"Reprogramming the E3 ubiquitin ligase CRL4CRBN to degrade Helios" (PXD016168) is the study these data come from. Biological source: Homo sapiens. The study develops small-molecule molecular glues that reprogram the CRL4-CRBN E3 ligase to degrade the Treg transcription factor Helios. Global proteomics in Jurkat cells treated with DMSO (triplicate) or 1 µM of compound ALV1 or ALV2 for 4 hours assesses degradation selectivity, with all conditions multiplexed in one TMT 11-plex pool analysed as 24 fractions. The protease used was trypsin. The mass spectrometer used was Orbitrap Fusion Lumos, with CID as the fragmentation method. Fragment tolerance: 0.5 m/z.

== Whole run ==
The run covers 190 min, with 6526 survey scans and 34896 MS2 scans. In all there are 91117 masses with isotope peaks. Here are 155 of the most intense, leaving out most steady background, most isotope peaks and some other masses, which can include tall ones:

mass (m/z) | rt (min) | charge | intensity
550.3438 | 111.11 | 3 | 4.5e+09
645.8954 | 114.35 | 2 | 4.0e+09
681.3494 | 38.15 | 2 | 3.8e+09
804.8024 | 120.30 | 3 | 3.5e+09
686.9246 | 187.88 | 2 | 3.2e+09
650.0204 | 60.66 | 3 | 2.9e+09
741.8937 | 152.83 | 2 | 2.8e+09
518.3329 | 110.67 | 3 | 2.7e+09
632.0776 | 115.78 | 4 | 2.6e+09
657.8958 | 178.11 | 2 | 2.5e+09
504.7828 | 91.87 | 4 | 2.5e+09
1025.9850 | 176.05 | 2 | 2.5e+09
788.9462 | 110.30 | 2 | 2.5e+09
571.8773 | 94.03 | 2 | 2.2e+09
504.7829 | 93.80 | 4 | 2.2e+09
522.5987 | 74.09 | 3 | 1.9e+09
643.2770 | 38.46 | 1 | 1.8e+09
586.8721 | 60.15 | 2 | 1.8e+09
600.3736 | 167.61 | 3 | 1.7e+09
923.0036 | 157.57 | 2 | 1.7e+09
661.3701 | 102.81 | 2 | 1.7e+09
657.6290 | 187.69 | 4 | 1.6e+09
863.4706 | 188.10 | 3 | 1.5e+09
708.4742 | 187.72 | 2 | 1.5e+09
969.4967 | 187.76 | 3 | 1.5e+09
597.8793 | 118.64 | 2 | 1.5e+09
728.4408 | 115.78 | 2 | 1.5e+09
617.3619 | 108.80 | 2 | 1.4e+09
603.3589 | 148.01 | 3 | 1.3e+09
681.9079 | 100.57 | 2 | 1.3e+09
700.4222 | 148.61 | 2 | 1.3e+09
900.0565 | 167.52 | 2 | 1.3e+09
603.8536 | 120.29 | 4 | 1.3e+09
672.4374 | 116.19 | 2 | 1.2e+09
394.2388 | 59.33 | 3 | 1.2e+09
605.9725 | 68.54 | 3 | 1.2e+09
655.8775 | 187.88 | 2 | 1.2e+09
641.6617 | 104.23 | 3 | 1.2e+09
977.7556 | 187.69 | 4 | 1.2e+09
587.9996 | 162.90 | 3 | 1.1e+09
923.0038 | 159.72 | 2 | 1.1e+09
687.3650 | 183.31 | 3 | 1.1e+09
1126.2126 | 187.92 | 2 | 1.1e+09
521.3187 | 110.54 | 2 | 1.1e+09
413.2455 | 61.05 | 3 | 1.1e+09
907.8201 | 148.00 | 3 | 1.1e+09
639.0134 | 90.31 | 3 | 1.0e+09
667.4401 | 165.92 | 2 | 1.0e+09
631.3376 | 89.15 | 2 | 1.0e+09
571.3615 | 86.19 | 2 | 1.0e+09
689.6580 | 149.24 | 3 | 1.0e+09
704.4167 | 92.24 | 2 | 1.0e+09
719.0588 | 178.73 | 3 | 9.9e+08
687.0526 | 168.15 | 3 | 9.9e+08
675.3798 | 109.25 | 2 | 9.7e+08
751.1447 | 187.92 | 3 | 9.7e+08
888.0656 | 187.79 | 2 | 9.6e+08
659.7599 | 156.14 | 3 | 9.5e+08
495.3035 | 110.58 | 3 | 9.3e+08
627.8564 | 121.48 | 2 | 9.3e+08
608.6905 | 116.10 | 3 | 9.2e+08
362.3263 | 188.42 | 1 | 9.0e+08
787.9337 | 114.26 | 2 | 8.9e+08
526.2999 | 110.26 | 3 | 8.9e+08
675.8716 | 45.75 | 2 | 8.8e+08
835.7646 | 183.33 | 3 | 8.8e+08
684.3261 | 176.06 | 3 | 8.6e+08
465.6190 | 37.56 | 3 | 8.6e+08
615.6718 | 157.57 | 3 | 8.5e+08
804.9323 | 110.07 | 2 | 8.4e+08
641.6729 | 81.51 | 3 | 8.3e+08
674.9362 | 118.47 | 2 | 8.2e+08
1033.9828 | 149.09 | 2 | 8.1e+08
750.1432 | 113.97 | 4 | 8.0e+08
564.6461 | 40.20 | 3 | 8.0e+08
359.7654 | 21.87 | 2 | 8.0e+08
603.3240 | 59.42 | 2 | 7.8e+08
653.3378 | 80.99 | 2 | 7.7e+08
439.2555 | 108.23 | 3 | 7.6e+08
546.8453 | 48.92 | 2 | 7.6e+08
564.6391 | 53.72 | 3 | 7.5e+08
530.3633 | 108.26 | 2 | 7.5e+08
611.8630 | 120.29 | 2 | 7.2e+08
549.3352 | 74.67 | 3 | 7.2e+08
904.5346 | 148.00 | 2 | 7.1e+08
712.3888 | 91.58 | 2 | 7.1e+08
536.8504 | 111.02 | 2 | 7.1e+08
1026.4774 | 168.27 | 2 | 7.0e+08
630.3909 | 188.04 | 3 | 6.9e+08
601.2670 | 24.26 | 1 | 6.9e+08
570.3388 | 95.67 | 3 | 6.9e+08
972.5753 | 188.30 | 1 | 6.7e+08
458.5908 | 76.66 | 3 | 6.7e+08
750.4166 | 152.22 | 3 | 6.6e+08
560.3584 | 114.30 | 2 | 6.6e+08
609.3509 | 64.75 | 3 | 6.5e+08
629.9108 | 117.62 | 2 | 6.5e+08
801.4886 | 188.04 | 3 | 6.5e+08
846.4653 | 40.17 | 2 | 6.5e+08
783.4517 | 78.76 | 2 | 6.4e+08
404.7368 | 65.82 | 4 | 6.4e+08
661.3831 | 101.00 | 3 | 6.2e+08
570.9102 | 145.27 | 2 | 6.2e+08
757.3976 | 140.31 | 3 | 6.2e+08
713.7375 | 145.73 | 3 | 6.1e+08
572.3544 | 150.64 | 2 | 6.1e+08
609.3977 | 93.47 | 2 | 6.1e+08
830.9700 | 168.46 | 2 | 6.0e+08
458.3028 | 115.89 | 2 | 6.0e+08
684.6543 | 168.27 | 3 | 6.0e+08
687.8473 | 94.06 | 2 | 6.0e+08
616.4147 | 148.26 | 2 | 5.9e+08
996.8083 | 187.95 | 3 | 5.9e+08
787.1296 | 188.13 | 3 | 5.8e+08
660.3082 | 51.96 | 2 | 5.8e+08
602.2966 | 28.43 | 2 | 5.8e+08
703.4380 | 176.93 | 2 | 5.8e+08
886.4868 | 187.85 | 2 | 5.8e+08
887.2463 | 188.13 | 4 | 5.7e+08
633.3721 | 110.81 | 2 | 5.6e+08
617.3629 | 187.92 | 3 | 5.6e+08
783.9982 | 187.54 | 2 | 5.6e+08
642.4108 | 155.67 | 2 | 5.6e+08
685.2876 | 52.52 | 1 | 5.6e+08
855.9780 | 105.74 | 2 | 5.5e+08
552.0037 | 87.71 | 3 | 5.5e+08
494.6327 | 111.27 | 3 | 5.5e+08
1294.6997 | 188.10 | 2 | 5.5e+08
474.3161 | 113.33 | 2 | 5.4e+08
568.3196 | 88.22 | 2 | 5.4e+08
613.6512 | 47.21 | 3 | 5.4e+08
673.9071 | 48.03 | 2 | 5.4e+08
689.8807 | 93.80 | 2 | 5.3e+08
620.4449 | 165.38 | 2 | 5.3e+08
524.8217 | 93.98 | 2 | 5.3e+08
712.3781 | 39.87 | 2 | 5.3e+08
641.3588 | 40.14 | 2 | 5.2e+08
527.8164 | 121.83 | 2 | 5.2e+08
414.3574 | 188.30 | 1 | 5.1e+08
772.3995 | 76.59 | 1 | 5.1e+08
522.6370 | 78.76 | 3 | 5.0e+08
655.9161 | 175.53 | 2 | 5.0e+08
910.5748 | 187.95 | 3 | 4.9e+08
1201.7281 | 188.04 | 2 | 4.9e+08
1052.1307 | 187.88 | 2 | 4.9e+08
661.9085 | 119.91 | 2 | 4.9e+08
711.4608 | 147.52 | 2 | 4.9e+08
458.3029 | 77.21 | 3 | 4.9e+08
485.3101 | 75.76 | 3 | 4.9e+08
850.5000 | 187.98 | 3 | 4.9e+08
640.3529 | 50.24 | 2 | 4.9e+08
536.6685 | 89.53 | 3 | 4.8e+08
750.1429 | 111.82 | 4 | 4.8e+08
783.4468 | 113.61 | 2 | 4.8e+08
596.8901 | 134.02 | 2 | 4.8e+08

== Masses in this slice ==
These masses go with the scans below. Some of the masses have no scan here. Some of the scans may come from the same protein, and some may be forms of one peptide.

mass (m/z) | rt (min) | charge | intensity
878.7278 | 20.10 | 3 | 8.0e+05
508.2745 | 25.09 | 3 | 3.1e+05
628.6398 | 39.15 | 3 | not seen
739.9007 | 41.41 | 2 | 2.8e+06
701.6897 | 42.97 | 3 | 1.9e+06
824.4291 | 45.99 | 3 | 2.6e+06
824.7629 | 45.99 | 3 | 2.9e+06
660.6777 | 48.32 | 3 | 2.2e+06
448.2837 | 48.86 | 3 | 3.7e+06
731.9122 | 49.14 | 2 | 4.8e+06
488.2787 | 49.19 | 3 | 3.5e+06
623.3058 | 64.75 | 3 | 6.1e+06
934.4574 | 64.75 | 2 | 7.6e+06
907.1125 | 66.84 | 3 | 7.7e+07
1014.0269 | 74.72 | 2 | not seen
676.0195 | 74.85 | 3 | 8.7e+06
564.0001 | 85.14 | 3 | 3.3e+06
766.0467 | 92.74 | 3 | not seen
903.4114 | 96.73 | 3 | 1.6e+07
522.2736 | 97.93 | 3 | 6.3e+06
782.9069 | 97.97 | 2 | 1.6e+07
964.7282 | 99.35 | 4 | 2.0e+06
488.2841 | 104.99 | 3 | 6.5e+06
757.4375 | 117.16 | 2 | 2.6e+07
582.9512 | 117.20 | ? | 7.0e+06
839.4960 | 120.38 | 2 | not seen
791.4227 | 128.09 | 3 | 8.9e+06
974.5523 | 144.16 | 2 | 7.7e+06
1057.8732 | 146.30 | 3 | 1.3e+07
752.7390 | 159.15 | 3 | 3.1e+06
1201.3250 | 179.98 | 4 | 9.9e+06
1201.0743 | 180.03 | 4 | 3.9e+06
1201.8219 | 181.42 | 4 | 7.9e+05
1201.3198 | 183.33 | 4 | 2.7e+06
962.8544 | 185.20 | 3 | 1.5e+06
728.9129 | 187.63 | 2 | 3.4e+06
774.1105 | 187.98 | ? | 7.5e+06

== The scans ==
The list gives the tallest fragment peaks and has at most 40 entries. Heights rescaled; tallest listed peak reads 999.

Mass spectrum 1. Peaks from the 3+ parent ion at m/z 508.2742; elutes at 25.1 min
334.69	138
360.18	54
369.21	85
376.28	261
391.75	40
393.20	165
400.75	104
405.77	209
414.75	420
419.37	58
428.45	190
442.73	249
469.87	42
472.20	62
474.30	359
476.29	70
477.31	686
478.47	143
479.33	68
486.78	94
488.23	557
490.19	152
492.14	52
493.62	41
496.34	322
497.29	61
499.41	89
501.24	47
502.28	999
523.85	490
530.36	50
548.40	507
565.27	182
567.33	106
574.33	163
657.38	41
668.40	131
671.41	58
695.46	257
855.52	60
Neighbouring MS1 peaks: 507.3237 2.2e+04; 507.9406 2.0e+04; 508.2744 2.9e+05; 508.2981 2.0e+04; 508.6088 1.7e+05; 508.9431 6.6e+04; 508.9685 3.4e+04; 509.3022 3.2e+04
Top candidate: [+229.1629]-EHATC[+57.0215]FATK[+229.1629], 99%
From: Cell cycle checkpoint protein RAD1 (RAD1, O60671)
Fragment assignments: {"b4++": 334.69, "y1+": 376.28, "b5-H2O++": 405.77, "b5++": 414.75, "y5-H2O++": 419.37, "y5++": 428.45, "y6-H2O++": 469.87, "y2+": 477.31, "y2+ isotope": 478.47, "b6++": 488.23, "b2+": 496.34, "b2+ isotope": 497.29, "parent-H2O+++": 502.28, "b7++": 523.85, "y3-H2O+": 530.36, "y3+": 548.40, "b8-H2O++": 565.27, "b3+": 567.33, "b4+": 668.40, "y4+": 695.46, "y5+": 855.52}

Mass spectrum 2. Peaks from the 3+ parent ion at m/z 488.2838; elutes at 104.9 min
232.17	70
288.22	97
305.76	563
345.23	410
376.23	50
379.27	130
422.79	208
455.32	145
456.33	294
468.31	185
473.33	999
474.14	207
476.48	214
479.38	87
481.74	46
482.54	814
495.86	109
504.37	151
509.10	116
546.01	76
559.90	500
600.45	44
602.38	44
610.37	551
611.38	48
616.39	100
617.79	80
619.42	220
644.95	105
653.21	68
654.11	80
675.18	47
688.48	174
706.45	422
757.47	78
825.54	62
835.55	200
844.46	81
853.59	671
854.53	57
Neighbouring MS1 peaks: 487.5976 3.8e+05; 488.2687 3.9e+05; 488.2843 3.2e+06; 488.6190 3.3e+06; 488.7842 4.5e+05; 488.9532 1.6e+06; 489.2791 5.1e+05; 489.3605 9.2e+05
Top candidate: [+229.1629]-LLYSFHQLGR, 99%
From: Apoptosis inhibitor 5 (API5, Q9BZZ5)
Fragment assignments: {"y2+": 232.17, "y5++": 305.76, "y3+": 345.23, "y6++": 379.27, "y7++": 422.79, "y4-H2O+": 455.32, "b2+": 456.33, "y4+": 473.33, "y4+ isotope": 474.14, "parent-H2O+++": 482.54, "y8++": 504.37, "b7++": 559.90, "b3-NH3+": 602.38, "y5+": 610.37, "y5+ isotope": 611.38, "b8++": 616.39, "b3+": 619.42, "b9++": 644.95, "b4-H2O+": 688.48, "b4+": 706.45, "y6+": 757.47, "b5-H2O+": 835.55, "y7+": 844.46, "b5+": 853.59, "b5+ isotope": 854.53}

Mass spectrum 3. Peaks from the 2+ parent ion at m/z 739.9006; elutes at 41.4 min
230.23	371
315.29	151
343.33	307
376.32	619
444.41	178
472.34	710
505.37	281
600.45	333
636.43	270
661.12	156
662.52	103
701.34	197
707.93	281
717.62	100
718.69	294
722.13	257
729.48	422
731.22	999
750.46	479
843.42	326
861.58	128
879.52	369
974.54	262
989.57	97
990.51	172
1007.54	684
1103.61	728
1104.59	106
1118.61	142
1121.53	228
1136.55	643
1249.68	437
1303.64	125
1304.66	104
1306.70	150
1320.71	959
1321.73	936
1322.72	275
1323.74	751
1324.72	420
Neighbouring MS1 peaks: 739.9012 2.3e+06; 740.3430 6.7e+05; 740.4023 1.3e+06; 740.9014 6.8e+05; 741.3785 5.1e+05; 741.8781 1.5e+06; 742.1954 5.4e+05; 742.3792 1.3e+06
Top candidate: [+229.1629]-LEQENMEK[+229.1629], 99%
From: Zinc finger CCCH domain-containing protein 13 (ZC3H13, Q5T200)
Fragment assignments: {"a1+": 315.29, "b1+": 343.33, "y1+": 376.32, "a2+": 444.41, "b2+": 472.34, "y2+": 505.37, "b3+": 600.45, "y3+": 636.43, "b4+": 729.48, "parent-H2O++": 731.22, "y4+": 750.46, "b5+": 843.42, "y5-H2O+": 861.58, "y5+": 879.52, "b6+": 974.54, "y6-H2O+": 989.57, "y6-NH3+": 990.51, "y6+": 1007.54, "b7+": 1103.61, "b7+ isotope": 1104.59, "y7-H2O+": 1118.61, "y7+": 1136.55}

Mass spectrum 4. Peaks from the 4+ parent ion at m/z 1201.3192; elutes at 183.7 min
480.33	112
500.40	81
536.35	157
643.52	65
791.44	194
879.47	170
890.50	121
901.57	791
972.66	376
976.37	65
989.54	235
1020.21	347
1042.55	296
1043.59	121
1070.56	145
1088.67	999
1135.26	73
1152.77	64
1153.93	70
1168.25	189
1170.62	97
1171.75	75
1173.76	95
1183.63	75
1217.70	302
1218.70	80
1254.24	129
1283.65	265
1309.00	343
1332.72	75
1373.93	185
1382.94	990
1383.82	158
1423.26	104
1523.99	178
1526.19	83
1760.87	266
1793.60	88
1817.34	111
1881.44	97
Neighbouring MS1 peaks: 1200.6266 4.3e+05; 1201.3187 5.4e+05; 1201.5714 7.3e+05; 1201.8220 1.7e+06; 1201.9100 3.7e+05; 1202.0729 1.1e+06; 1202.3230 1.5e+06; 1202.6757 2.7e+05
Top candidate: [+229.1629]-EN[+0.9840]GLNAGLAFPTGC[+57.0215]SLNNC[+57.0215]AAHYTPNAGDTTVLQYDDIC[+57.0215]K[+229.1629], 50%; else [+229.1629]-ENGLN[+0.9840]AGLAFPTGC[+57.0215]SLNNC[+57.0215]AAHYTPNAGDTTVLQYDDIC[+57.0215]K[+229.1629], 30%; else anything else, 20%
These differ only in where the modification sits.
From: Methionine aminopeptidase 2 (METAP2, P50579)
Fragment assignments, assuming the first: {"b8++": 500.40, "y2+": 536.35, "y5+": 879.47, "y16++": 1020.21, "y6+": 1042.55, "y6+ isotope": 1043.59, "b9+": 1070.56, "y7+": 1170.62, "y7+ isotope": 1171.75, "b10+": 1217.70, "b10+ isotope": 1218.70, "y8+": 1283.65, "b24-H2O++": 1373.93, "b24++ or y9+": 1382.94, "b27++": 1523.99, "y30++": 1793.60, "b33++": 1817.34}

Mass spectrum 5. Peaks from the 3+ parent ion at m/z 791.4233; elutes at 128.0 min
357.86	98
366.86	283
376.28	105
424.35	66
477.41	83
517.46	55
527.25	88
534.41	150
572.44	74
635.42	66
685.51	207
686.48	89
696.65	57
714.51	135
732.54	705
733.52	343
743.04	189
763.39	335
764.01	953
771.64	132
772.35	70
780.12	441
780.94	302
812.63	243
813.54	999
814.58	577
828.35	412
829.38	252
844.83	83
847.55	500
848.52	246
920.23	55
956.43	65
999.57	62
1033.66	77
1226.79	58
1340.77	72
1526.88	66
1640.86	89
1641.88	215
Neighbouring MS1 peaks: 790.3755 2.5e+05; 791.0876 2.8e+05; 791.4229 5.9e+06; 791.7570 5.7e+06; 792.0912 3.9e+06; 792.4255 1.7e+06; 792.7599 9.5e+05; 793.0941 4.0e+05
Top candidate: [+229.1629]-TQLLQPADENWDPTGTK[+229.1629], 99%
From: Histone demethylase UTY (UTY, O14607) (or a close relative)
Fragment assignments: {"y5++": 366.86, "y1+": 376.28, "y6++": 424.35, "y2+": 477.41, "y3+": 534.41, "b3+": 572.44, "y4+": 635.42, "b4+": 685.51, "b4+ isotope": 686.48, "y10++": 696.65, "y5-H2O+": 714.51, "y5+": 732.54, "y5+ isotope": 733.52, "b11++": 763.39, "y12-H2O++": 771.64, "y12++": 780.12, "b5+": 813.54, "b5+ isotope": 814.58, "y13++": 844.83, "y6+": 847.55, "y6+ isotope": 848.52, "b14++": 920.23, "y7+": 1033.66, "b12+": 1640.86}

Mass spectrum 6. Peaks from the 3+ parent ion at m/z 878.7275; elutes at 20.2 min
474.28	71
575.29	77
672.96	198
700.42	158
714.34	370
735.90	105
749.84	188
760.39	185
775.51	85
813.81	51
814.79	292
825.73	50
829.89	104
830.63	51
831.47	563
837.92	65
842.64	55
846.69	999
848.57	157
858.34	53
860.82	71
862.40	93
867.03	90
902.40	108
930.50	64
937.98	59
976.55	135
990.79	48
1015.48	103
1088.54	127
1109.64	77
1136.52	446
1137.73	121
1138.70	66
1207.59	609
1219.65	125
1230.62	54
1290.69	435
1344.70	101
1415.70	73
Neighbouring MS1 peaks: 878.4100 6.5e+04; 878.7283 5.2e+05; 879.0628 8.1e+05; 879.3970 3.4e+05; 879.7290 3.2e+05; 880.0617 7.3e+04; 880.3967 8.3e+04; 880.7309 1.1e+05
Top candidate: [+229.1629]-ESEGQAPC[+57.0215]MAHAC[+57.0215]NSSTLGGQGR, 99%
From: Transcription termination factor 1 (TTF1, Q15361)
Fragment assignments: {"y5+": 474.28, "b3+": 575.29, "y13++": 672.96, "b11++": 714.34, "b12++": 749.84, "b5+": 760.39, "y8+": 775.51, "b13++": 829.89, "b6+": 831.47, "y9+": 862.40, "y17++": 902.40, "b15++": 930.50, "y18++": 937.98, "y10+": 976.55, "b17-H2O++": 1015.48, "b8+": 1088.54, "b19++": 1109.64, "y11+": 1136.52, "y12+": 1207.59, "b9+": 1219.65, "b22++": 1230.62, "b10+": 1290.69, "y13+": 1344.70, "y14+": 1415.70}

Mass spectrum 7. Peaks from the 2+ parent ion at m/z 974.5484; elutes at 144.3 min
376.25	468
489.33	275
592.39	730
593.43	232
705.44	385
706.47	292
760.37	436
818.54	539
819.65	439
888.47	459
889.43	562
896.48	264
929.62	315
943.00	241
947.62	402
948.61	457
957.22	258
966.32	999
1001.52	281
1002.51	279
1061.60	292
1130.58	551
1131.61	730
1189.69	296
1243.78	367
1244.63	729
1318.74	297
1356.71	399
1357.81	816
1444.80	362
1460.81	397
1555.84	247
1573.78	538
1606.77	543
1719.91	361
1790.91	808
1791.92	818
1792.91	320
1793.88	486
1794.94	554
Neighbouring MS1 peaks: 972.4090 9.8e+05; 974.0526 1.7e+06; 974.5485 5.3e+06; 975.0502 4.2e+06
Top candidate: [+229.1629]-LC[+57.0215]QEQLELLSEK[+229.1629], 99%
From: Caspase activity and apoptosis inhibitor 1 (CAAP1, Q9H8G2)
Fragment assignments: {"y1+": 376.25, "y3+": 592.39, "y3+ isotope": 593.43, "y4+": 705.44, "b4+": 760.37, "y5+": 818.54, "b5+": 888.47, "y6+": 947.62, "b6+": 1001.52, "b7+": 1130.58, "b8+": 1243.78, "b9+": 1356.71, "b11-NH3+": 1555.84}

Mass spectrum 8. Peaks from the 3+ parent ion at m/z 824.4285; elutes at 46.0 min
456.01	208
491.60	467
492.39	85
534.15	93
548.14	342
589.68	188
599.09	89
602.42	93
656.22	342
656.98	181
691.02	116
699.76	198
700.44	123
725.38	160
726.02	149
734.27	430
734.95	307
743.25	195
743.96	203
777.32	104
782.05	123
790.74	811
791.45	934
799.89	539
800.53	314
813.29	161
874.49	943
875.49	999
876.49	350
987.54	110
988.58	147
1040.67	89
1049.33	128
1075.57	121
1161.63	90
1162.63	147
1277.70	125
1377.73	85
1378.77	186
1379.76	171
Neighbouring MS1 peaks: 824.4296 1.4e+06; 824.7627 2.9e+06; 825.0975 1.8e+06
Top candidate: [+229.1629]-TTGIHNGAITDSSLPTNSVSNR, 90%
From: Histone demethylase UTY (UTY, O14607)
Fragment assignments: {"b7++": 456.01, "b8++": 491.60, "b9++": 548.14, "b4+": 602.42, "b11++": 656.22, "b12++": 699.76, "b13++": 743.25, "y7+": 777.32, "b14++": 799.89, "y8+": 874.49, "y9+": 987.54, "y11+": 1161.63, "y13+": 1377.73}

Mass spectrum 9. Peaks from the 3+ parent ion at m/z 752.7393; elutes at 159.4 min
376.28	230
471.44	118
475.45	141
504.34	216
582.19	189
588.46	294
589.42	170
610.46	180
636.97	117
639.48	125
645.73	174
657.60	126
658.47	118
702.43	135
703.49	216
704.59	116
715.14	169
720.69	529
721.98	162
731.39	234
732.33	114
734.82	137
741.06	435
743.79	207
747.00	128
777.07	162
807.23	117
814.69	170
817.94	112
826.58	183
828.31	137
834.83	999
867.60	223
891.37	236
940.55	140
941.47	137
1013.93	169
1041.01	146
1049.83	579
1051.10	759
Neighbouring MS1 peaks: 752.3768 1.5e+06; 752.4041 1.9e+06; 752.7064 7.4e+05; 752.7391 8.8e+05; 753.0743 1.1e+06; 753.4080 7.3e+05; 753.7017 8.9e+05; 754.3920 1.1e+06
Top candidate: no confident match

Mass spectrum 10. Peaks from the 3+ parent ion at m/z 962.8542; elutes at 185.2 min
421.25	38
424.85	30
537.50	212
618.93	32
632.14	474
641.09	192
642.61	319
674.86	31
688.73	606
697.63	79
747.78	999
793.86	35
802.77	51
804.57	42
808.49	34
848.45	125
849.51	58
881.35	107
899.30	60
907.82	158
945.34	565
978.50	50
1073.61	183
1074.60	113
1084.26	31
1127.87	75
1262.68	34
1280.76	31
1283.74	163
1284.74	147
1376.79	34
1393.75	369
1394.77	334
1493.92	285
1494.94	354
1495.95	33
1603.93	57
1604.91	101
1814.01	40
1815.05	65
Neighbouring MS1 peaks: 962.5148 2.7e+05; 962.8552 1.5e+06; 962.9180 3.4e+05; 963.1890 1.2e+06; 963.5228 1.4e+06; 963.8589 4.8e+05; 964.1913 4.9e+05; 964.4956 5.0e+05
Top candidate: [+229.1629]-SEFSQVASNTIPLPLPQPNTC[+57.0215]K[+229.1629], 90%
From: Fibulin-2 (FBLN2, P98095)
Fragment assignments: {"y5++": 424.85, "y7++": 537.50, "b10++": 641.09, "y9++": 642.61, "b11-H2O++": 688.73, "b11++": 697.63, "y11++": 747.78, "b13++": 802.77, "b5+": 808.49, "y5+": 848.45, "y5+ isotope": 849.51, "b15++": 907.82, "b7+": 978.50, "y7+": 1073.61, "y7+ isotope": 1074.60, "b10-H2O+": 1262.68, "b10+": 1280.76, "y9+": 1283.74, "y9+ isotope": 1284.74, "b11-NH3+": 1376.79, "b11+": 1393.75, "b11+ isotope": 1394.77, "y11+": 1493.92, "b13+": 1603.93, "b15+": 1814.01}

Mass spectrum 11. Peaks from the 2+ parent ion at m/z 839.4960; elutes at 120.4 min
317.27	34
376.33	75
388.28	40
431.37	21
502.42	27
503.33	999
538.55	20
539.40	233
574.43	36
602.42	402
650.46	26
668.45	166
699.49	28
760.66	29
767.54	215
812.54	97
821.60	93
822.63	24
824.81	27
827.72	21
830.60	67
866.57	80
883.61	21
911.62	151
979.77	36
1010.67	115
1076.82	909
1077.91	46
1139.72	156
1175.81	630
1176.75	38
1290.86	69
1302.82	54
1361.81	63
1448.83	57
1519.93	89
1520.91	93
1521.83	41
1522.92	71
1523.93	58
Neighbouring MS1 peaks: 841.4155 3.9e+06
Top candidate: [+229.1629]-SADVPLVVEYK[+229.1629], 99%
From: Proliferating cell nuclear antigen (PCNA, P12004)
Fragment assignments: {"b1+": 317.27, "y1+": 376.33, "b2+": 388.28, "b3+": 503.33, "y2+": 539.40, "a4+": 574.43, "b4+": 602.42, "y3-H2O+": 650.46, "y3+": 668.45, "b5+": 699.49, "y4+": 767.54, "b6+": 812.54, "parent-H2O++": 830.60, "y5+": 866.57, "a7+": 883.61, "b7+": 911.62, "y6+": 979.77, "b8+": 1010.67, "y7+": 1076.82, "y7+ isotope": 1077.91, "b9+": 1139.72, "y8+": 1175.81, "y8+ isotope": 1176.75, "y9+": 1290.86, "b10+": 1302.82, "y10+": 1361.81}

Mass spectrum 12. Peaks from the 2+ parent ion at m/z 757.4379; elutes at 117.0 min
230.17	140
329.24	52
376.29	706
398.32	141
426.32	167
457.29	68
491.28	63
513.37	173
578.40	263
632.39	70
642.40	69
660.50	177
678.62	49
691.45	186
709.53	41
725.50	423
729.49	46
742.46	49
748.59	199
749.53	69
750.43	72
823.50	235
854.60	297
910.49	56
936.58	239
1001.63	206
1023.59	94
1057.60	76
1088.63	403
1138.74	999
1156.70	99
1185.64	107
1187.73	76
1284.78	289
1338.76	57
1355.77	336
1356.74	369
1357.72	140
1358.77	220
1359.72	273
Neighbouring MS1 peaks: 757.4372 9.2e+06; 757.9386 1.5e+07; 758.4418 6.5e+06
Top candidate: [+229.1629]-PVSFYISDK[+229.1629], 99%
From: Caspase activity and apoptosis inhibitor 1 (CAAP1, Q9H8G2)
Fragment assignments: {"y1+": 376.29, "a2+": 398.32, "b2+": 426.32, "y2+": 491.28, "b3+": 513.37, "y3+": 578.40, "a4+": 632.39, "b4-H2O+": 642.40, "b4+": 660.50, "y4+": 691.45, "parent-H2O++": 748.59, "b5+": 823.50, "y5+": 854.60, "b6+": 936.58, "y6+": 1001.63, "b7+": 1023.59, "y7+": 1088.63, "b8+": 1138.74, "y8+": 1187.73}

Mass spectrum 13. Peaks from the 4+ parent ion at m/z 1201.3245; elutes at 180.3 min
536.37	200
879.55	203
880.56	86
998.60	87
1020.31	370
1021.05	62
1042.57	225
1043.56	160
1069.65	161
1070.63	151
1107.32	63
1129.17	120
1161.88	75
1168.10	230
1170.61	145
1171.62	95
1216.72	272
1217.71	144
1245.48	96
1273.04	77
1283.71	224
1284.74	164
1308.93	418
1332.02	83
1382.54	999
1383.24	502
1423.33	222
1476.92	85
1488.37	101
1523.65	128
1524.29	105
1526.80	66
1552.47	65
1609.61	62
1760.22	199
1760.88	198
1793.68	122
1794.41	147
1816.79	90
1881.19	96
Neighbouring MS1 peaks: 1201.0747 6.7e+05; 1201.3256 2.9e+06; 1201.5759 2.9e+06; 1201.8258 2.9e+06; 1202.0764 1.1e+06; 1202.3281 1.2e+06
Top candidate: [+229.1629]-ENGLNAGLAFPTGC[+57.0215]SLN[+0.9840]NC[+57.0215]AAHYTPNAGDTTVLQYDDIC[+57.0215]K[+229.1629], 25%; else [+229.1629]-ENGLNAGLAFPTGC[+57.0215]SLNN[+0.9840]C[+57.0215]AAHYTPNAGDTTVLQYDDIC[+57.0215]K[+229.1629], 25%; else [+229.1629]-ENGLNAGLAFPTGC[+57.0215]SLNNC[+57.0215]AAHYTPNAGDTTVLQYDDIC[+57.0215]K[+229.1629] selected as M+1, 15%; else [+229.1629]-ENGLNAGLAFPTGC[+57.0215]SLNNC[+57.0215]AAHYTPN[+0.9840]AGDTTVLQYDDIC[+57.0215]K[+229.1629], 15%; else anything else, 20%
From: Methionine aminopeptidase 2 (METAP2, P50579), if the peptide is right
Fragment assignments, assuming the first: {"y2+": 536.37, "y5+": 879.55, "y5+ isotope": 880.56, "b8+": 998.60, "y16++": 1020.31, "y6+": 1042.57, "y6+ isotope": 1043.56, "b9+": 1069.65, "y7+": 1170.61, "y7+ isotope": 1171.62, "b10+": 1216.72, "b10+ isotope": 1217.71, "y31+++": 1245.48, "y8+": 1283.71, "y8+ isotope": 1284.74, "b23++": 1332.02, "b24++": 1382.54, "b26++": 1488.37, "b27++": 1523.65, "b28++": 1552.47, "b29++": 1609.61, "b32++": 1760.22, "y30++": 1793.68, "b33++": 1816.79, "b34++": 1881.19}

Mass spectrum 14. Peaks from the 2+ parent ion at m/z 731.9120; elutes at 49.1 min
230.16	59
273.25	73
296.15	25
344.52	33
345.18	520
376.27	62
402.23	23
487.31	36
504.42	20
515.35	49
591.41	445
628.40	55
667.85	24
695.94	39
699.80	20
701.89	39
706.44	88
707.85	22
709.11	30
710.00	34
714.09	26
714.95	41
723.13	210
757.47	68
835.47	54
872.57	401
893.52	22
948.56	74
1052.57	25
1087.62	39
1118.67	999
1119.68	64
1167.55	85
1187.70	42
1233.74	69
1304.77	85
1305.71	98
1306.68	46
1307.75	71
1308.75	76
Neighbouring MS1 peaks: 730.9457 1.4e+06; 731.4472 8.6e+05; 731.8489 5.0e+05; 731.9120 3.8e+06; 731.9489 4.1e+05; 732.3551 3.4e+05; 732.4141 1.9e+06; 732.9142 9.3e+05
Top candidate: [+229.1629]-N[+0.9840]GILEDSQK[+229.1629], 98%
From: Zinc finger CCCH domain-containing protein 13 (ZC3H13, Q5T200)
Fragment assignments: {"b1+": 345.18, "y1+": 376.27, "b2+": 402.23, "y2+": 504.42, "b3+": 515.35, "y3+": 591.41, "b4+": 628.40, "y4+": 706.44, "parent-H2O++": 723.13, "b5+": 757.47, "y5+": 835.47, "b6+": 872.57, "y6+": 948.56, "b8+": 1087.62, "y8+": 1118.67, "y8+ isotope": 1119.68}

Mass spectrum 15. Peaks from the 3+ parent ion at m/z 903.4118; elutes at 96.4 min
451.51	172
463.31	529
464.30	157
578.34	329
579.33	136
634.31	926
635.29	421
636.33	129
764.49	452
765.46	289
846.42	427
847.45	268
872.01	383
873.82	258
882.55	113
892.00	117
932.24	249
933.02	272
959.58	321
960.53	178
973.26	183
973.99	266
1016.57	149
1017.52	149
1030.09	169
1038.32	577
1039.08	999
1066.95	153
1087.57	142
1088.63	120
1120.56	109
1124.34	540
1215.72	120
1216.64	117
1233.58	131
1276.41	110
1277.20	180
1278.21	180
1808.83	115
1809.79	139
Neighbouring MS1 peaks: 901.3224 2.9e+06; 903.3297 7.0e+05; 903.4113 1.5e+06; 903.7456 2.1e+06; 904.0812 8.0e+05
Top candidate: [+229.1629]-EC[+57.0215]DPDLC[+57.0215]LTC[+57.0215]GAADHWDSK[+229.1629], 99%
From: Histone-lysine N-methyltransferase EZH2 (EZH2, Q15910)
Fragment assignments: {"y5++": 451.51, "y2+": 463.31, "y2+ isotope": 464.30, "y3+": 578.34, "y3+ isotope": 579.33, "b3+": 634.31, "b3+ isotope": 635.29, "y4+": 764.49, "y4+ isotope": 765.46, "b5+": 846.42, "b5+ isotope": 847.45, "y14++": 932.24, "b6+": 959.58, "b6+ isotope": 960.53, "b15++": 973.26, "y6+": 1016.57, "y16++": 1038.32, "y7+": 1087.57, "y7+ isotope": 1088.63, "y9+": 1215.72}

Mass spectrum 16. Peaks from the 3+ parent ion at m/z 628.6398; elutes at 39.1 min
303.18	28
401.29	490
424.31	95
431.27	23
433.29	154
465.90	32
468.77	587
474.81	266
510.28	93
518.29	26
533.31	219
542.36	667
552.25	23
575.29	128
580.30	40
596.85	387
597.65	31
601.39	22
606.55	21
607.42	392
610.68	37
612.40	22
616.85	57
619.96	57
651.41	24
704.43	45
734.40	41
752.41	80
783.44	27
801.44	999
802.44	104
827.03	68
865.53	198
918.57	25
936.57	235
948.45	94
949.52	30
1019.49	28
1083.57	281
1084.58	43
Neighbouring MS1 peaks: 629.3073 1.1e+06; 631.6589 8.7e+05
Top candidate: [+229.1629]-EYETLAM[+15.9949]PEGSQAGR, 99%
From: Transcription termination factor 1 (TTF1, Q15361)
Fragment assignments: {"y3+": 303.18, "y8++": 401.29, "y4+": 431.27, "b5++": 433.29, "y9-H2O++": 465.90, "b6++": 468.77, "y9++": 474.81, "y10++": 510.28, "y5+": 518.29, "b7-H2O++": 533.31, "b7++": 542.36, "y6+": 575.29, "b3+": 651.41, "y7+": 704.43, "b4-H2O+": 734.40, "b4+": 752.41, "y8-H2O+": 783.44, "y8+": 801.44, "y8+ isotope": 802.44, "b13++": 827.03, "b5+": 865.53, "b6-H2O+": 918.57, "b6+": 936.57, "y9+": 948.45, "y9+ isotope": 949.52, "y10+": 1019.49, "b7+": 1083.57, "b7+ isotope": 1084.58}

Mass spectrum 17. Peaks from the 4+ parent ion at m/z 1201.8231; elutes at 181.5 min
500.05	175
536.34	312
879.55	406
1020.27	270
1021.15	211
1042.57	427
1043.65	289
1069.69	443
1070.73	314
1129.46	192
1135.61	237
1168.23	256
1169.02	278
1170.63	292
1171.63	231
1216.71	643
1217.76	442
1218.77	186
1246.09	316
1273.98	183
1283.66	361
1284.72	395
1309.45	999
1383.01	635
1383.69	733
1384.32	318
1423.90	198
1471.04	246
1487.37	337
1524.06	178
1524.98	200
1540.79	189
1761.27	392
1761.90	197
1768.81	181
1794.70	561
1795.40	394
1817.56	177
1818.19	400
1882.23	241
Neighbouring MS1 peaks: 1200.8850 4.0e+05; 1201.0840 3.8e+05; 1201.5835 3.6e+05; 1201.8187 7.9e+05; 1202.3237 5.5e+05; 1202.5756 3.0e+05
Top candidate: [+229.1629]-EN[+0.9840]GLNAGLAFPTGC[+57.0215]SLNNC[+57.0215]AAHYTPNAGDTTVLQYDDIC[+57.0215]K[+229.1629] selected as M+2, 30%; else [+229.1629]-ENGLNAGLAFPTGC[+57.0215]SLNNC[+57.0215]AAHYTPN[+0.9840]AGDTTVLQYDDIC[+57.0215]K[+229.1629] selected as M+2, 15%; else [+229.1629]-ENGLNAGLAFPTGC[+57.0215]SLN[+0.9840]NC[+57.0215]AAHYTPNAGDTTVLQYDDIC[+57.0215]K[+229.1629] selected as M+2, 15%; else [+229.1629]-ENGLNAGLAFPTGC[+57.0215]SLNN[+0.9840]C[+57.0215]AAHYTPNAGDTTVLQYDDIC[+57.0215]K[+229.1629] selected as M+2, 15%; else anything else, 25%
From: Methionine aminopeptidase 2 (METAP2, P50579), if the peptide is right
Fragment assignments, assuming the first: {"y2+": 536.34, "y5+": 879.55, "y16++": 1020.27, "y6+": 1042.57, "y6+ isotope": 1043.65, "y7+": 1170.63, "y7+ isotope": 1171.63, "y8+": 1283.66, "b24++": 1383.01, "b27++": 1524.06}

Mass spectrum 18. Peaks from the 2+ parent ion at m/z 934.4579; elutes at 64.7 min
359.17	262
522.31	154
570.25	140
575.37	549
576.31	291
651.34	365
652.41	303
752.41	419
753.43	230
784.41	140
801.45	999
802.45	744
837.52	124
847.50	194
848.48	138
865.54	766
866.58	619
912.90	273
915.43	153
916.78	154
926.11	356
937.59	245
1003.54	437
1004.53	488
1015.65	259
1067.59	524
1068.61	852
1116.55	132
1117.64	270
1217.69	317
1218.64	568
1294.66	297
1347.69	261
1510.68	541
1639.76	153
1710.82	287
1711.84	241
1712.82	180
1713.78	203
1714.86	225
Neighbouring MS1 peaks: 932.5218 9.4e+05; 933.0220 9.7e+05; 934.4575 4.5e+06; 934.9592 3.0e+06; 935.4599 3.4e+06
Compared with scan 16, the neutral mass is about 16.00 Da lighter. The peaks in common include scan 16's b3+, b4+, b5+, y6+ and y8+. Shifted by that mass: scan 16's b7+ to 1067.59, y10+ to 1003.54.
Top candidate: [+229.1629]-EYETLAMPEGSQAGR, 99%
From: Transcription termination factor 1 (TTF1, Q15361)
Fragment assignments: {"b1+": 359.17, "b2+": 522.31, "y6+": 575.37, "b3+": 651.34, "b4+": 752.41, "b4+ isotope": 753.43, "y8-NH3+": 784.41, "y8+": 801.45, "a5+": 837.52, "b5-H2O+": 847.50, "b5+": 865.54, "y9-NH3+": 915.43, "y10+": 1003.54, "b7+": 1067.59, "y11+": 1116.55, "y12+": 1217.69}

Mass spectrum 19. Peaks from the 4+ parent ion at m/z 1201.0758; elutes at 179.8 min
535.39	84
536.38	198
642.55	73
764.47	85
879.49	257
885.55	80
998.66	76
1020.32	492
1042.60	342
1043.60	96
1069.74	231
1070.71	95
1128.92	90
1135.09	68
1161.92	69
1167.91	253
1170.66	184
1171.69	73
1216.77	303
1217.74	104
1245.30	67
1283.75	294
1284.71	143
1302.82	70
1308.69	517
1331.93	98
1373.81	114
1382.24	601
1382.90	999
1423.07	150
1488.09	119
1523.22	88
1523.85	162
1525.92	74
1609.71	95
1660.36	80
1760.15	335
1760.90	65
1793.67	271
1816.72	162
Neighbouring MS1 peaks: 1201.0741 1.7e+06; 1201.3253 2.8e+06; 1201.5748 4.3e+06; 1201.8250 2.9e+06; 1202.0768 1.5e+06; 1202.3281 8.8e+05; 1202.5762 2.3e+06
Top candidate: [+229.1629]-ENGLNAGLAFPTGC[+57.0215]SLNNC[+57.0215]AAHYTPNAGDTTVLQYDDIC[+57.0215]K[+229.1629], 90%
From: Methionine aminopeptidase 2 (METAP2, P50579)
Fragment assignments: {"b9++": 535.39, "y2+": 536.38, "y8++": 642.55, "y4+": 764.47, "y5+": 879.49, "b7+": 885.55, "b8+": 998.66, "y16++": 1020.32, "y6+": 1042.60, "y6+ isotope": 1043.60, "b9+": 1069.74, "b9+ isotope": 1070.71, "y7+": 1170.66, "y7+ isotope": 1171.69, "b10+": 1216.77, "b10+ isotope": 1217.74, "y31+++": 1245.30, "y8+": 1283.75, "y8+ isotope": 1284.71, "b23++": 1331.93, "b24++": 1382.24, "y9+": 1382.90, "b26++": 1488.09, "b27++": 1523.22, "b29++": 1609.71, "b32++": 1760.15, "y30++": 1793.67, "b33++": 1816.72}

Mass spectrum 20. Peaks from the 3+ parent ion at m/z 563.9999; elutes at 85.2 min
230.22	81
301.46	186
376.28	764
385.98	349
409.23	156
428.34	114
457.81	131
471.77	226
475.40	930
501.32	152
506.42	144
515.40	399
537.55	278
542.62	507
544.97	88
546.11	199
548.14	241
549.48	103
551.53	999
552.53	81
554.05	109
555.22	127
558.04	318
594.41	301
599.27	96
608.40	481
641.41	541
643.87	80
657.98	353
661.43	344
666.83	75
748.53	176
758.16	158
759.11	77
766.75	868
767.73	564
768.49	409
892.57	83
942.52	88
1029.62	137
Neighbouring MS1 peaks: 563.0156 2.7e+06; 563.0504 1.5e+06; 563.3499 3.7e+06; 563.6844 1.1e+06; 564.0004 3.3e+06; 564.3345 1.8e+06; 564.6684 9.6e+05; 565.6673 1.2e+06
Top candidate: [+229.1629]-RPAPFGSSWVK[+229.1629], 99%
From: Rho GTPase-activating protein 10 (ARHGAP10, A1A4S6)
Fragment assignments: {"y1+": 376.28, "y5-H2O++": 409.23, "b6++": 428.34, "b7++": 471.77, "y2+": 475.40, "b8-H2O++": 506.42, "b8++": 515.40, "parent-H2O+++": 558.04, "b9-H2O++": 599.27, "b9++": 608.40, "y10-H2O++": 643.87, "b10++": 657.98, "y3+": 661.43, "y4+": 748.53, "y6+": 892.57, "b7+": 942.52, "b8+": 1029.62}

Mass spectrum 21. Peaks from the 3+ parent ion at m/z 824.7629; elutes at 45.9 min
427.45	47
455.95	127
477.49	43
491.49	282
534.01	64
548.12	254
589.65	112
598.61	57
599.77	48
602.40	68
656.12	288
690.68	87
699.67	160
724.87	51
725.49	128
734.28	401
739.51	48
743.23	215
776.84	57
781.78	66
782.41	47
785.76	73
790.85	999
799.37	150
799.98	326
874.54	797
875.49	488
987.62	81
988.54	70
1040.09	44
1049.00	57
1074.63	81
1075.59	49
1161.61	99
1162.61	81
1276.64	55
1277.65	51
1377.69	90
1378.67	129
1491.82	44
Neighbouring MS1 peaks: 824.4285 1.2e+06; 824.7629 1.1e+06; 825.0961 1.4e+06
Top candidate: [+229.1629]-TTGIHNGAITDSSLPTNSVSNR selected as M+1, 95%
From: Histone demethylase UTY (UTY, O14607)
Fragment assignments: {"b6++": 427.45, "b7++": 455.95, "b8++": 491.49, "b9++": 548.12, "b10++": 598.61, "b4+": 602.40, "b11++": 656.12, "b12-H2O++": 690.68, "b12++": 699.67, "b13-H2O++ or b13-NH3++": 734.28, "b5+": 739.51, "b13++": 743.23, "y15++": 781.78, "b14-H2O++ or b14-NH3++": 790.85, "b14++": 799.37, "y8+": 874.54, "y8+ isotope": 875.49, "y9+": 987.62, "y10+": 1074.63, "y10+ isotope": 1075.59, "y11+": 1161.61, "y11+ isotope": 1162.61, "y12+": 1276.64, "y12+ isotope": 1277.65, "y13+": 1377.69}

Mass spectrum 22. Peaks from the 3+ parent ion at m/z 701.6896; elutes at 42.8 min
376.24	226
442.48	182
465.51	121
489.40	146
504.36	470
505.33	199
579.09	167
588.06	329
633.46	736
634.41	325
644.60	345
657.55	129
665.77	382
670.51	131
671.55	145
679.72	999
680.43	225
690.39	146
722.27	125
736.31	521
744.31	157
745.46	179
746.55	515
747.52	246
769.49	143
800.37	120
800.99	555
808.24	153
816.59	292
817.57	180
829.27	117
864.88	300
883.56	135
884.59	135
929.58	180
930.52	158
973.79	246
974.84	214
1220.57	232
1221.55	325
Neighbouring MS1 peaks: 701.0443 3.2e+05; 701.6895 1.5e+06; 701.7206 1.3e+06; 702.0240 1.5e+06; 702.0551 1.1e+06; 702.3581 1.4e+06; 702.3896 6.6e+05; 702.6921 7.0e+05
Top candidate: [+229.1629]-PC[+57.0215]GPQC[+57.0215]YQHLEGAK[+229.1629], 99%
From: Histone-lysine N-methyltransferase EZH2 (EZH2, Q15910)
Fragment assignments: {"y1+": 376.24, "y6++": 442.48, "y3+": 504.36, "y3+ isotope": 505.33, "y8-H2O++": 579.09, "y8++": 588.06, "y4+": 633.46, "y4+ isotope": 634.41, "b9-H2O++": 670.51, "b9++": 679.72, "b10++": 736.31, "y5+": 746.55, "y5+ isotope": 747.52, "b5+": 769.49, "b11++": 800.37, "b12++": 829.27, "b13++": 864.88, "y6+": 883.56, "b6+": 929.58, "b8+": 1220.57}

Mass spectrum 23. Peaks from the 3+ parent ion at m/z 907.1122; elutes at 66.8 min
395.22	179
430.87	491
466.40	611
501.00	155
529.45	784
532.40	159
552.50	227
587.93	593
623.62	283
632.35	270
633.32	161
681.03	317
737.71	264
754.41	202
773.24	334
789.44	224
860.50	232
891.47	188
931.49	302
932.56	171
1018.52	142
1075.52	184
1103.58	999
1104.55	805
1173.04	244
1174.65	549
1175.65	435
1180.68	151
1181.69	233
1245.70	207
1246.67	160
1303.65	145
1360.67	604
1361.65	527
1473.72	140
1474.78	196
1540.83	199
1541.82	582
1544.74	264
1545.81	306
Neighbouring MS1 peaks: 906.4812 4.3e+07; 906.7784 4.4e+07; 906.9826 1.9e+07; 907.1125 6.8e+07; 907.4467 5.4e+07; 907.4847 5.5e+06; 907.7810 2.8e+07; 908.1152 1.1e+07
Top candidate: [+229.1629]-SSAQEEASGVALGEAPDHSYESLR, 90%
From: Delta(3,5)-Delta(2,4)-dienoyl-CoA isomerase, mitochondrial (ECH1, Q13011)
Fragment assignments: {"y9++": 552.50, "y10++": 587.93, "y12++": 681.03, "y13++": 737.71, "y6+": 754.41, "y14++ or b14++": 773.24, "y7+": 891.47, "y9+": 1103.58, "y9+ isotope": 1104.55, "b21++": 1173.04, "y10+": 1174.65, "y11+": 1303.65, "y12+": 1360.67, "y12+ isotope": 1361.65, "y13+": 1473.72, "y14+": 1544.74, "b14+": 1545.81}

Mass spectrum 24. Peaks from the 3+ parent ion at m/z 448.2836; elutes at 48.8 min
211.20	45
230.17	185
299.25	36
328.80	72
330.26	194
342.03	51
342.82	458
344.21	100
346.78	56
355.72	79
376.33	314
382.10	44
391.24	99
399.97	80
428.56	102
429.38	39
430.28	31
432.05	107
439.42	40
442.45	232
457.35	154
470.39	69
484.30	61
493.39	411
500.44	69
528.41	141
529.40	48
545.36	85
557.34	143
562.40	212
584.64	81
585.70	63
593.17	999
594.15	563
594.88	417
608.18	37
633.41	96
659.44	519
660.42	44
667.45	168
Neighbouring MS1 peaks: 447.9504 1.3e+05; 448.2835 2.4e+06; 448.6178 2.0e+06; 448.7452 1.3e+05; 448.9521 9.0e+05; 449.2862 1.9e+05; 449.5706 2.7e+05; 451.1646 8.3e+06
Top candidate: [+229.1629]-NIARPWK[+229.1629], 99%
From: Transcription termination factor 1 (TTF1, Q15361)
Fragment assignments: {"y3++": 330.26, "b4++": 342.82, "b1+": 344.21, "y1+": 376.33, "b5++": 391.24, "b2-H2O+": 439.42, "parent-H2O+++": 442.45, "b2+": 457.35, "b6++": 484.30, "b3+": 528.41, "b3+ isotope": 529.40, "y2-NH3+": 545.36, "y2+": 562.40, "y3+": 659.44, "y3+ isotope": 660.42, "b4-NH3+": 667.45}

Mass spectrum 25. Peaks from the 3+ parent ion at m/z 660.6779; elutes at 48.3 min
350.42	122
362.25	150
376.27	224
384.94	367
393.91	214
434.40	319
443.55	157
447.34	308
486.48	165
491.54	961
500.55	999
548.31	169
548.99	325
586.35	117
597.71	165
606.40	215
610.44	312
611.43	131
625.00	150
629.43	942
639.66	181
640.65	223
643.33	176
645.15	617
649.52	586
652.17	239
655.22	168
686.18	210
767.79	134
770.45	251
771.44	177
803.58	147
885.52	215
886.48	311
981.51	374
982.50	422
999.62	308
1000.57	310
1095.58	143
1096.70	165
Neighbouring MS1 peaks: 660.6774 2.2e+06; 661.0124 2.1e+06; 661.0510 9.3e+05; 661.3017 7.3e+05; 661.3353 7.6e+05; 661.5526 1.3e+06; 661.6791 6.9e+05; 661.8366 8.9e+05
Top candidate: [+229.1629]-FANHSVNPNC[+57.0215]YAK[+229.1629], 99%
From: Histone-lysine N-methyltransferase EZH2 (EZH2, Q15910) (or a close relative)
Fragment assignments: {"b4++": 350.42, "y1+": 376.27, "b5++": 393.91, "b6-H2O++": 434.40, "b6++": 443.55, "y2+": 447.34, "y6++": 491.54, "b7++": 500.55, "y7++": 548.31, "b8++": 548.99, "y3+": 610.44, "y3+ isotope": 611.43, "b10++": 686.18, "b11++": 767.79, "y4+": 770.45, "b6+": 885.52, "y6+": 981.51, "b7+": 999.62, "y7+": 1095.58, "b8+": 1096.70}

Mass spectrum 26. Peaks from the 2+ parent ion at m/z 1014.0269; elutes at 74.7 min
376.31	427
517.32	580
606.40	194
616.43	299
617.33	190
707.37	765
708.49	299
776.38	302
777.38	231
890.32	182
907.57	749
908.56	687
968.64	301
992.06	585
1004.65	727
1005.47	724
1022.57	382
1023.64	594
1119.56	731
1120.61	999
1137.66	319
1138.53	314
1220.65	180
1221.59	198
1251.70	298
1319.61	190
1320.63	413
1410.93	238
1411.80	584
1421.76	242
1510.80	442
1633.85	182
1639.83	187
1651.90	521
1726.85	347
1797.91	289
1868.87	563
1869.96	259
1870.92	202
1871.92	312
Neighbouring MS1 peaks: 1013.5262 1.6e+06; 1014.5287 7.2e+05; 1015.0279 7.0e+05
Top candidate: [+229.1629]-ASEVC[+57.0215]LDDTVTTEK[+229.1629] selected as M+1, 99%
From: Nischarin (NISCH, Q9Y2I1)
Fragment assignments: {"y1+": 376.31, "b3+": 517.32, "y3+": 606.40, "b4+": 616.43, "y4+": 707.37, "y4+ isotope": 708.49, "b5+": 776.38, "y6+": 907.57, "parent-H2O++": 1004.65, "y7+": 1022.57, "b8+": 1119.56, "y8-NH3+": 1120.61, "y8+": 1137.66, "b9+": 1220.65, "b10+": 1319.61, "y10+": 1410.93}

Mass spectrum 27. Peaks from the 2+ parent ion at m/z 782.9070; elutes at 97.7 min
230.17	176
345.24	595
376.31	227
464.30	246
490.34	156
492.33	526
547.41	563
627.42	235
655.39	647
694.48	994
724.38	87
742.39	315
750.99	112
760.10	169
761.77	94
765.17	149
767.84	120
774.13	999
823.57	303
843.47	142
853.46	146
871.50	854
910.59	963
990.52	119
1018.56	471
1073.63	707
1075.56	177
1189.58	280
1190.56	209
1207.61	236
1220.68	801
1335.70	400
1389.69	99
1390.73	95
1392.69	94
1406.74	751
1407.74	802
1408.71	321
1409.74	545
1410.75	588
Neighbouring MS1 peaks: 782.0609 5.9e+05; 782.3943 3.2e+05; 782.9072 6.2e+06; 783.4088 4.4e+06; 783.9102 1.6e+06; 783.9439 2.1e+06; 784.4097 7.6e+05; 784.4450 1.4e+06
Top candidate: [+229.1629]-DFYSEFGNK[+229.1629], 99%
From: Nischarin (NISCH, Q9Y2I1)
Fragment assignments: {"b1+": 345.24, "y1+": 376.31, "a2+": 464.30, "y2+": 490.34, "b2+": 492.33, "y3+": 547.41, "a3+": 627.42, "b3+": 655.39, "y4+": 694.48, "b4-H2O+": 724.38, "b4+": 742.39, "parent-H2O++": 774.13, "y5+": 823.57, "a5+": 843.47, "b5-H2O+": 853.46, "b5+": 871.50, "y6+": 910.59, "a6+": 990.52, "b6+": 1018.56, "y7+": 1073.63, "b7+": 1075.56, "b8+": 1189.58, "b8+ isotope": 1190.56, "y8+": 1220.68}

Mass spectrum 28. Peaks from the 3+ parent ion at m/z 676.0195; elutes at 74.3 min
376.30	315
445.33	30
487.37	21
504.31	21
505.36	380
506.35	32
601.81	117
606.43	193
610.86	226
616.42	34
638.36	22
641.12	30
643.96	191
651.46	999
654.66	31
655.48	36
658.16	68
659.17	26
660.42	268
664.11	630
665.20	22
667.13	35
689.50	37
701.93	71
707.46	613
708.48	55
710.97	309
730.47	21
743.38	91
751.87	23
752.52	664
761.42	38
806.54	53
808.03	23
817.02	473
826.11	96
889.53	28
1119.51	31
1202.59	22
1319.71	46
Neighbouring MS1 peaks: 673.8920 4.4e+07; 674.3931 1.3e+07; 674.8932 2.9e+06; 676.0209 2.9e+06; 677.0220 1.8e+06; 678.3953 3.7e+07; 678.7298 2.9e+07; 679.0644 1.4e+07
Top candidate: [+229.1629]-ASEVC[+57.0215]LDDTVTTEK[+229.1629], 99%
From: Nischarin (NISCH, Q9Y2I1)
Fragment assignments: {"y1+": 376.30, "y2-H2O+": 487.37, "y2+": 505.36, "y2+ isotope": 506.35, "b9-H2O++": 601.81, "y3+": 606.43, "b9++": 610.86, "b4+": 616.42, "b10-H2O++": 651.46, "b10++": 660.42, "y4-H2O+": 689.50, "b11-H2O++": 701.93, "y4+": 707.46, "y4+ isotope": 708.48, "b11++": 710.97, "b12-H2O++": 752.52, "b12++": 761.42, "y5+": 806.54, "b13-H2O++": 817.02, "b13++": 826.11, "b8+": 1119.51, "b9-H2O+": 1202.59, "b10+": 1319.71}

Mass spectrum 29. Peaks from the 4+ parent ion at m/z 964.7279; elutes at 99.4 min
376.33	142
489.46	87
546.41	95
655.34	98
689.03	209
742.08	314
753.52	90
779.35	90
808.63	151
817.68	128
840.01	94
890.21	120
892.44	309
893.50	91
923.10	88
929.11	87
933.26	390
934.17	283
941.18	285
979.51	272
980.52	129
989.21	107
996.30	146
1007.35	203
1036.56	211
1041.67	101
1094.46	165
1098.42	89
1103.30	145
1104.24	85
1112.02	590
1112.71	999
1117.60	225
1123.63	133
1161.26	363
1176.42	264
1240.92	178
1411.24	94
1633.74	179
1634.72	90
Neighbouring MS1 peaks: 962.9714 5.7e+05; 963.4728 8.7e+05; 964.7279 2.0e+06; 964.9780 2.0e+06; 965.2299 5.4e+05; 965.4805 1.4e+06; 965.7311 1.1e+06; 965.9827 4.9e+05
Top candidate: [+229.1629]-SQSSC[+57.0215]LSGPNEEQPLFSTGSAQYHQATSTGIK[+229.1629], 90%
From: Histone demethylase UTY (UTY, O14607)
Fragment assignments: {"y1+": 376.33, "y2+": 489.46, "y3+": 546.41, "b11++": 689.03, "y19+++": 742.08, "b12++": 753.52, "b5+": 779.35, "y15++": 890.21, "b6+": 892.44, "b6+ isotope": 893.50, "y16++": 933.26, "y24+++": 941.18, "b7+": 979.51, "b7+ isotope": 980.52, "y26+++": 989.21, "b16++": 996.30, "y17++": 1007.35, "b8+": 1036.56, "y19++": 1112.02, "y20++": 1176.42, "y21++": 1240.92, "b13+": 1633.74, "b13+ isotope": 1634.72}

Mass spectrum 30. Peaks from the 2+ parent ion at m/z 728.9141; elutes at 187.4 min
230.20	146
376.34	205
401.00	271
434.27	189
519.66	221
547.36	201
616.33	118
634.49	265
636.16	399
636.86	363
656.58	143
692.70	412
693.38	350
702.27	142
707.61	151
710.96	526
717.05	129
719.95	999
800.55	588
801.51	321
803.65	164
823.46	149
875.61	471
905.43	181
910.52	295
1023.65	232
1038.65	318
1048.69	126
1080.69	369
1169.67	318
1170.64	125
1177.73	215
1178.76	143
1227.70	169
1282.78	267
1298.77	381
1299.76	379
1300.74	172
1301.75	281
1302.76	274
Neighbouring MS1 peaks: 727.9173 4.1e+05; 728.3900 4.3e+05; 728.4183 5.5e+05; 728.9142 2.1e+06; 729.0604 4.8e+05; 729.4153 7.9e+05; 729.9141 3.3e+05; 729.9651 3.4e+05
Top candidate: [+229.1629]-GFLSLQYMIR, 99%
From: Cell cycle checkpoint protein RAD1 (RAD1, O60671)
Fragment assignments: {"b2+": 434.27, "b3+": 547.36, "b4-H2O+": 616.33, "b4+": 634.49, "y5-NH3+": 693.38, "parent-H2O++": 719.95, "y6+": 823.46, "b6+": 875.61, "y7+": 910.52, "y8+": 1023.65, "b7+": 1038.65, "b8+": 1169.67, "b9+": 1282.78}

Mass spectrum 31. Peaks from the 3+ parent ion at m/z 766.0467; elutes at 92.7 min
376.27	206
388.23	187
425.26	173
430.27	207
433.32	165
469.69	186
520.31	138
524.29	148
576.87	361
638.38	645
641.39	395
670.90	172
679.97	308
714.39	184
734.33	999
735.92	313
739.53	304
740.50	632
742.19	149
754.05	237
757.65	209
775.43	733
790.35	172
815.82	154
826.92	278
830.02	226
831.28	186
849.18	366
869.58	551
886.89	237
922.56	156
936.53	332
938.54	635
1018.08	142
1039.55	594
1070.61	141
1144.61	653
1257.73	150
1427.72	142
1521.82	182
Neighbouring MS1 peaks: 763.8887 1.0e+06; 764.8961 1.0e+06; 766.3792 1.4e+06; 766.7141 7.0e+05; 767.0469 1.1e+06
Top candidate: [+229.1629]-LSPNVEC[+57.0215]DLTYHNVYSR, 99%
From: Ubiquitin-protein ligase E3A (UBE3A, Q05086)
Fragment assignments: {"y6++": 388.23, "y3+": 425.26, "b2+": 430.27, "y7++": 469.69, "y8++": 520.31, "y4+": 524.29, "y9++": 576.87, "y5+": 638.38, "b4+": 641.39, "b10-H2O++": 670.90, "b10++": 679.97, "y11++": 714.39, "b5+": 740.50, "y6+": 775.43, "b12++": 830.02, "b6+": 869.58, "b13++": 886.89, "b14++": 936.53, "y7+": 938.54, "b15++": 1018.08, "y8+": 1039.55, "b8+": 1144.61, "b9+": 1257.73, "y11+": 1427.72, "b11+": 1521.82}

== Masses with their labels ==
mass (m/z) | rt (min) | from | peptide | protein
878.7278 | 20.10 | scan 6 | [+229.1629]-ESEGQAPC[+57.0215]MAHAC[+57.0215]NSSTLGGQGR | TTF1
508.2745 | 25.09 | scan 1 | [+229.1629]-EHATC[+57.0215]FATK[+229.1629] | RAD1
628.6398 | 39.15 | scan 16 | [+229.1629]-EYETLAM[+15.9949]PEGSQAGR | TTF1
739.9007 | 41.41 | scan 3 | [+229.1629]-LEQENMEK[+229.1629] | ZC3H13
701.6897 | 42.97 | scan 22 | [+229.1629]-PC[+57.0215]GPQC[+57.0215]YQHLEGAK[+229.1629] | EZH2
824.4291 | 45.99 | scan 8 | [+229.1629]-TTGIHNGAITDSSLPTNSVSNR | UTY
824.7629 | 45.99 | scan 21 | [+229.1629]-TTGIHNGAITDSSLPTNSVSNR selected as M+1 | UTY
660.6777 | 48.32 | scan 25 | [+229.1629]-FANHSVNPNC[+57.0215]YAK[+229.1629] | EZH2 (or a close relative)
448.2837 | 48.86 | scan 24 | [+229.1629]-NIARPWK[+229.1629] | TTF1
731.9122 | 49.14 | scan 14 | [+229.1629]-N[+0.9840]GILEDSQK[+229.1629] | ZC3H13
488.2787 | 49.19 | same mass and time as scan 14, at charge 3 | [+229.1629]-N[+0.9840]GILEDSQK[+229.1629] | ZC3H13
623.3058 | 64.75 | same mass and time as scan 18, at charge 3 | [+229.1629]-EYETLAMPEGSQAGR | TTF1
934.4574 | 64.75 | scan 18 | [+229.1629]-EYETLAMPEGSQAGR | TTF1
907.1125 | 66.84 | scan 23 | [+229.1629]-SSAQEEASGVALGEAPDHSYESLR | ECH1
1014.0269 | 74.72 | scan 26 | [+229.1629]-ASEVC[+57.0215]LDDTVTTEK[+229.1629] selected as M+1 | NISCH
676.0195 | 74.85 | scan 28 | [+229.1629]-ASEVC[+57.0215]LDDTVTTEK[+229.1629] | NISCH
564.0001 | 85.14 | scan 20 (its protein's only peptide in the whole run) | [+229.1629]-RPAPFGSSWVK[+229.1629] | ARHGAP10 (rests on one peptide)
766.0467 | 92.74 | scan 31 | [+229.1629]-LSPNVEC[+57.0215]DLTYHNVYSR | UBE3A
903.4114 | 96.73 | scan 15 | [+229.1629]-EC[+57.0215]DPDLC[+57.0215]LTC[+57.0215]GAADHWDSK[+229.1629] | EZH2
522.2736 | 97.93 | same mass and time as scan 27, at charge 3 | [+229.1629]-DFYSEFGNK[+229.1629] | NISCH
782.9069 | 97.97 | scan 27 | [+229.1629]-DFYSEFGNK[+229.1629] | NISCH
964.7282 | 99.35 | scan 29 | [+229.1629]-SQSSC[+57.0215]LSGPNEEQPLFSTGSAQYHQATSTGIK[+229.1629] | UTY
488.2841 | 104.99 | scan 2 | [+229.1629]-LLYSFHQLGR | API5
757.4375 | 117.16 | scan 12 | [+229.1629]-PVSFYISDK[+229.1629] | CAAP1
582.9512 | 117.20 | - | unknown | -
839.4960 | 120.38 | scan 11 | [+229.1629]-SADVPLVVEYK[+229.1629] | PCNA
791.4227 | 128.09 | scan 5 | [+229.1629]-TQLLQPADENWDPTGTK[+229.1629] | UTY (or a close relative)
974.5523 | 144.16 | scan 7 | [+229.1629]-LC[+57.0215]QEQLELLSEK[+229.1629] | CAAP1
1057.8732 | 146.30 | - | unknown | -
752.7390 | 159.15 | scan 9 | unknown | -
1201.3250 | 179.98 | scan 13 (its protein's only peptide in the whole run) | [+229.1629]-ENGLNAGLAFPTGC[+57.0215]SLN[+0.9840]NC[+57.0215]AAHYTPNAGDTTVLQYDDIC[+57.0215]K[+229.1629] (only a guess) | METAP2, if the peptide is right (rests on one peptide)
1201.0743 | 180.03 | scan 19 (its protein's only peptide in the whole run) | [+229.1629]-ENGLNAGLAFPTGC[+57.0215]SLNNC[+57.0215]AAHYTPNAGDTTVLQYDDIC[+57.0215]K[+229.1629] | METAP2 (rests on one peptide)
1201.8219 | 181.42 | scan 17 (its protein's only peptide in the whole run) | [+229.1629]-EN[+0.9840]GLNAGLAFPTGC[+57.0215]SLNNC[+57.0215]AAHYTPNAGDTTVLQYDDIC[+57.0215]K[+229.1629] selected as M+2 (only a guess) | METAP2, if the peptide is right (rests on one peptide)
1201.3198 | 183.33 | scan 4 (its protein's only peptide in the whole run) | [+229.1629]-EN[+0.9840]GLNAGLAFPTGC[+57.0215]SLNNC[+57.0215]AAHYTPNAGDTTVLQYDDIC[+57.0215]K[+229.1629] (site uncertain) | METAP2 (rests on one peptide)
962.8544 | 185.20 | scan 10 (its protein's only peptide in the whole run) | [+229.1629]-SEFSQVASNTIPLPLPQPNTC[+57.0215]K[+229.1629] | FBLN2 (rests on one peptide)
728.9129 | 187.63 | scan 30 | [+229.1629]-GFLSLQYMIR | RAD1
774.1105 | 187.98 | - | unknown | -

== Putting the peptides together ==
- Scans 1 and 30: 2 peptides of Cell cycle checkpoint protein RAD1 (RAD1, O60671). These scans cover residues 38-46 and 249-258 of its 282 residues.
- Scans 3 and 14: 2 peptides of Zinc finger CCCH domain-containing protein 13 (ZC3H13, Q5T200). These scans cover residues 180-187 and 1050-1058 of its 1668 residues.
- Scans 5, 8, 21 and 29: 3 peptides of Histone demethylase UTY (UTY, O14607). These scans cover residues 469-490, 595-626 and 949-965 of its 1347 residues. 1 of the peptides could also come from a close relative.
- Scans 6, 16, 18 and 24: 3 peptides of Transcription termination factor 1 (TTF1, Q15361). These scans cover residues 230-244, 595-601 and 880-902 of its 905 residues.
- Scans 7 and 12: 2 peptides of Caspase activity and apoptosis inhibitor 1 (CAAP1, Q9H8G2). These scans cover residues 135-143 and 178-189 of its 361 residues.
- Scans 15, 22 and 25: 3 peptides of Histone-lysine N-methyltransferase EZH2 (EZH2, Q15910). These scans cover residues 319-332, 579-597 and 686-698 of its 746 residues. 1 of the peptides could also come from a close relative.
- Scans 26, 27 and 28: 2 peptides of Nischarin (NISCH, Q9Y2I1). These scans cover residues 432-445 and 1291-1299 of its 1504 residues.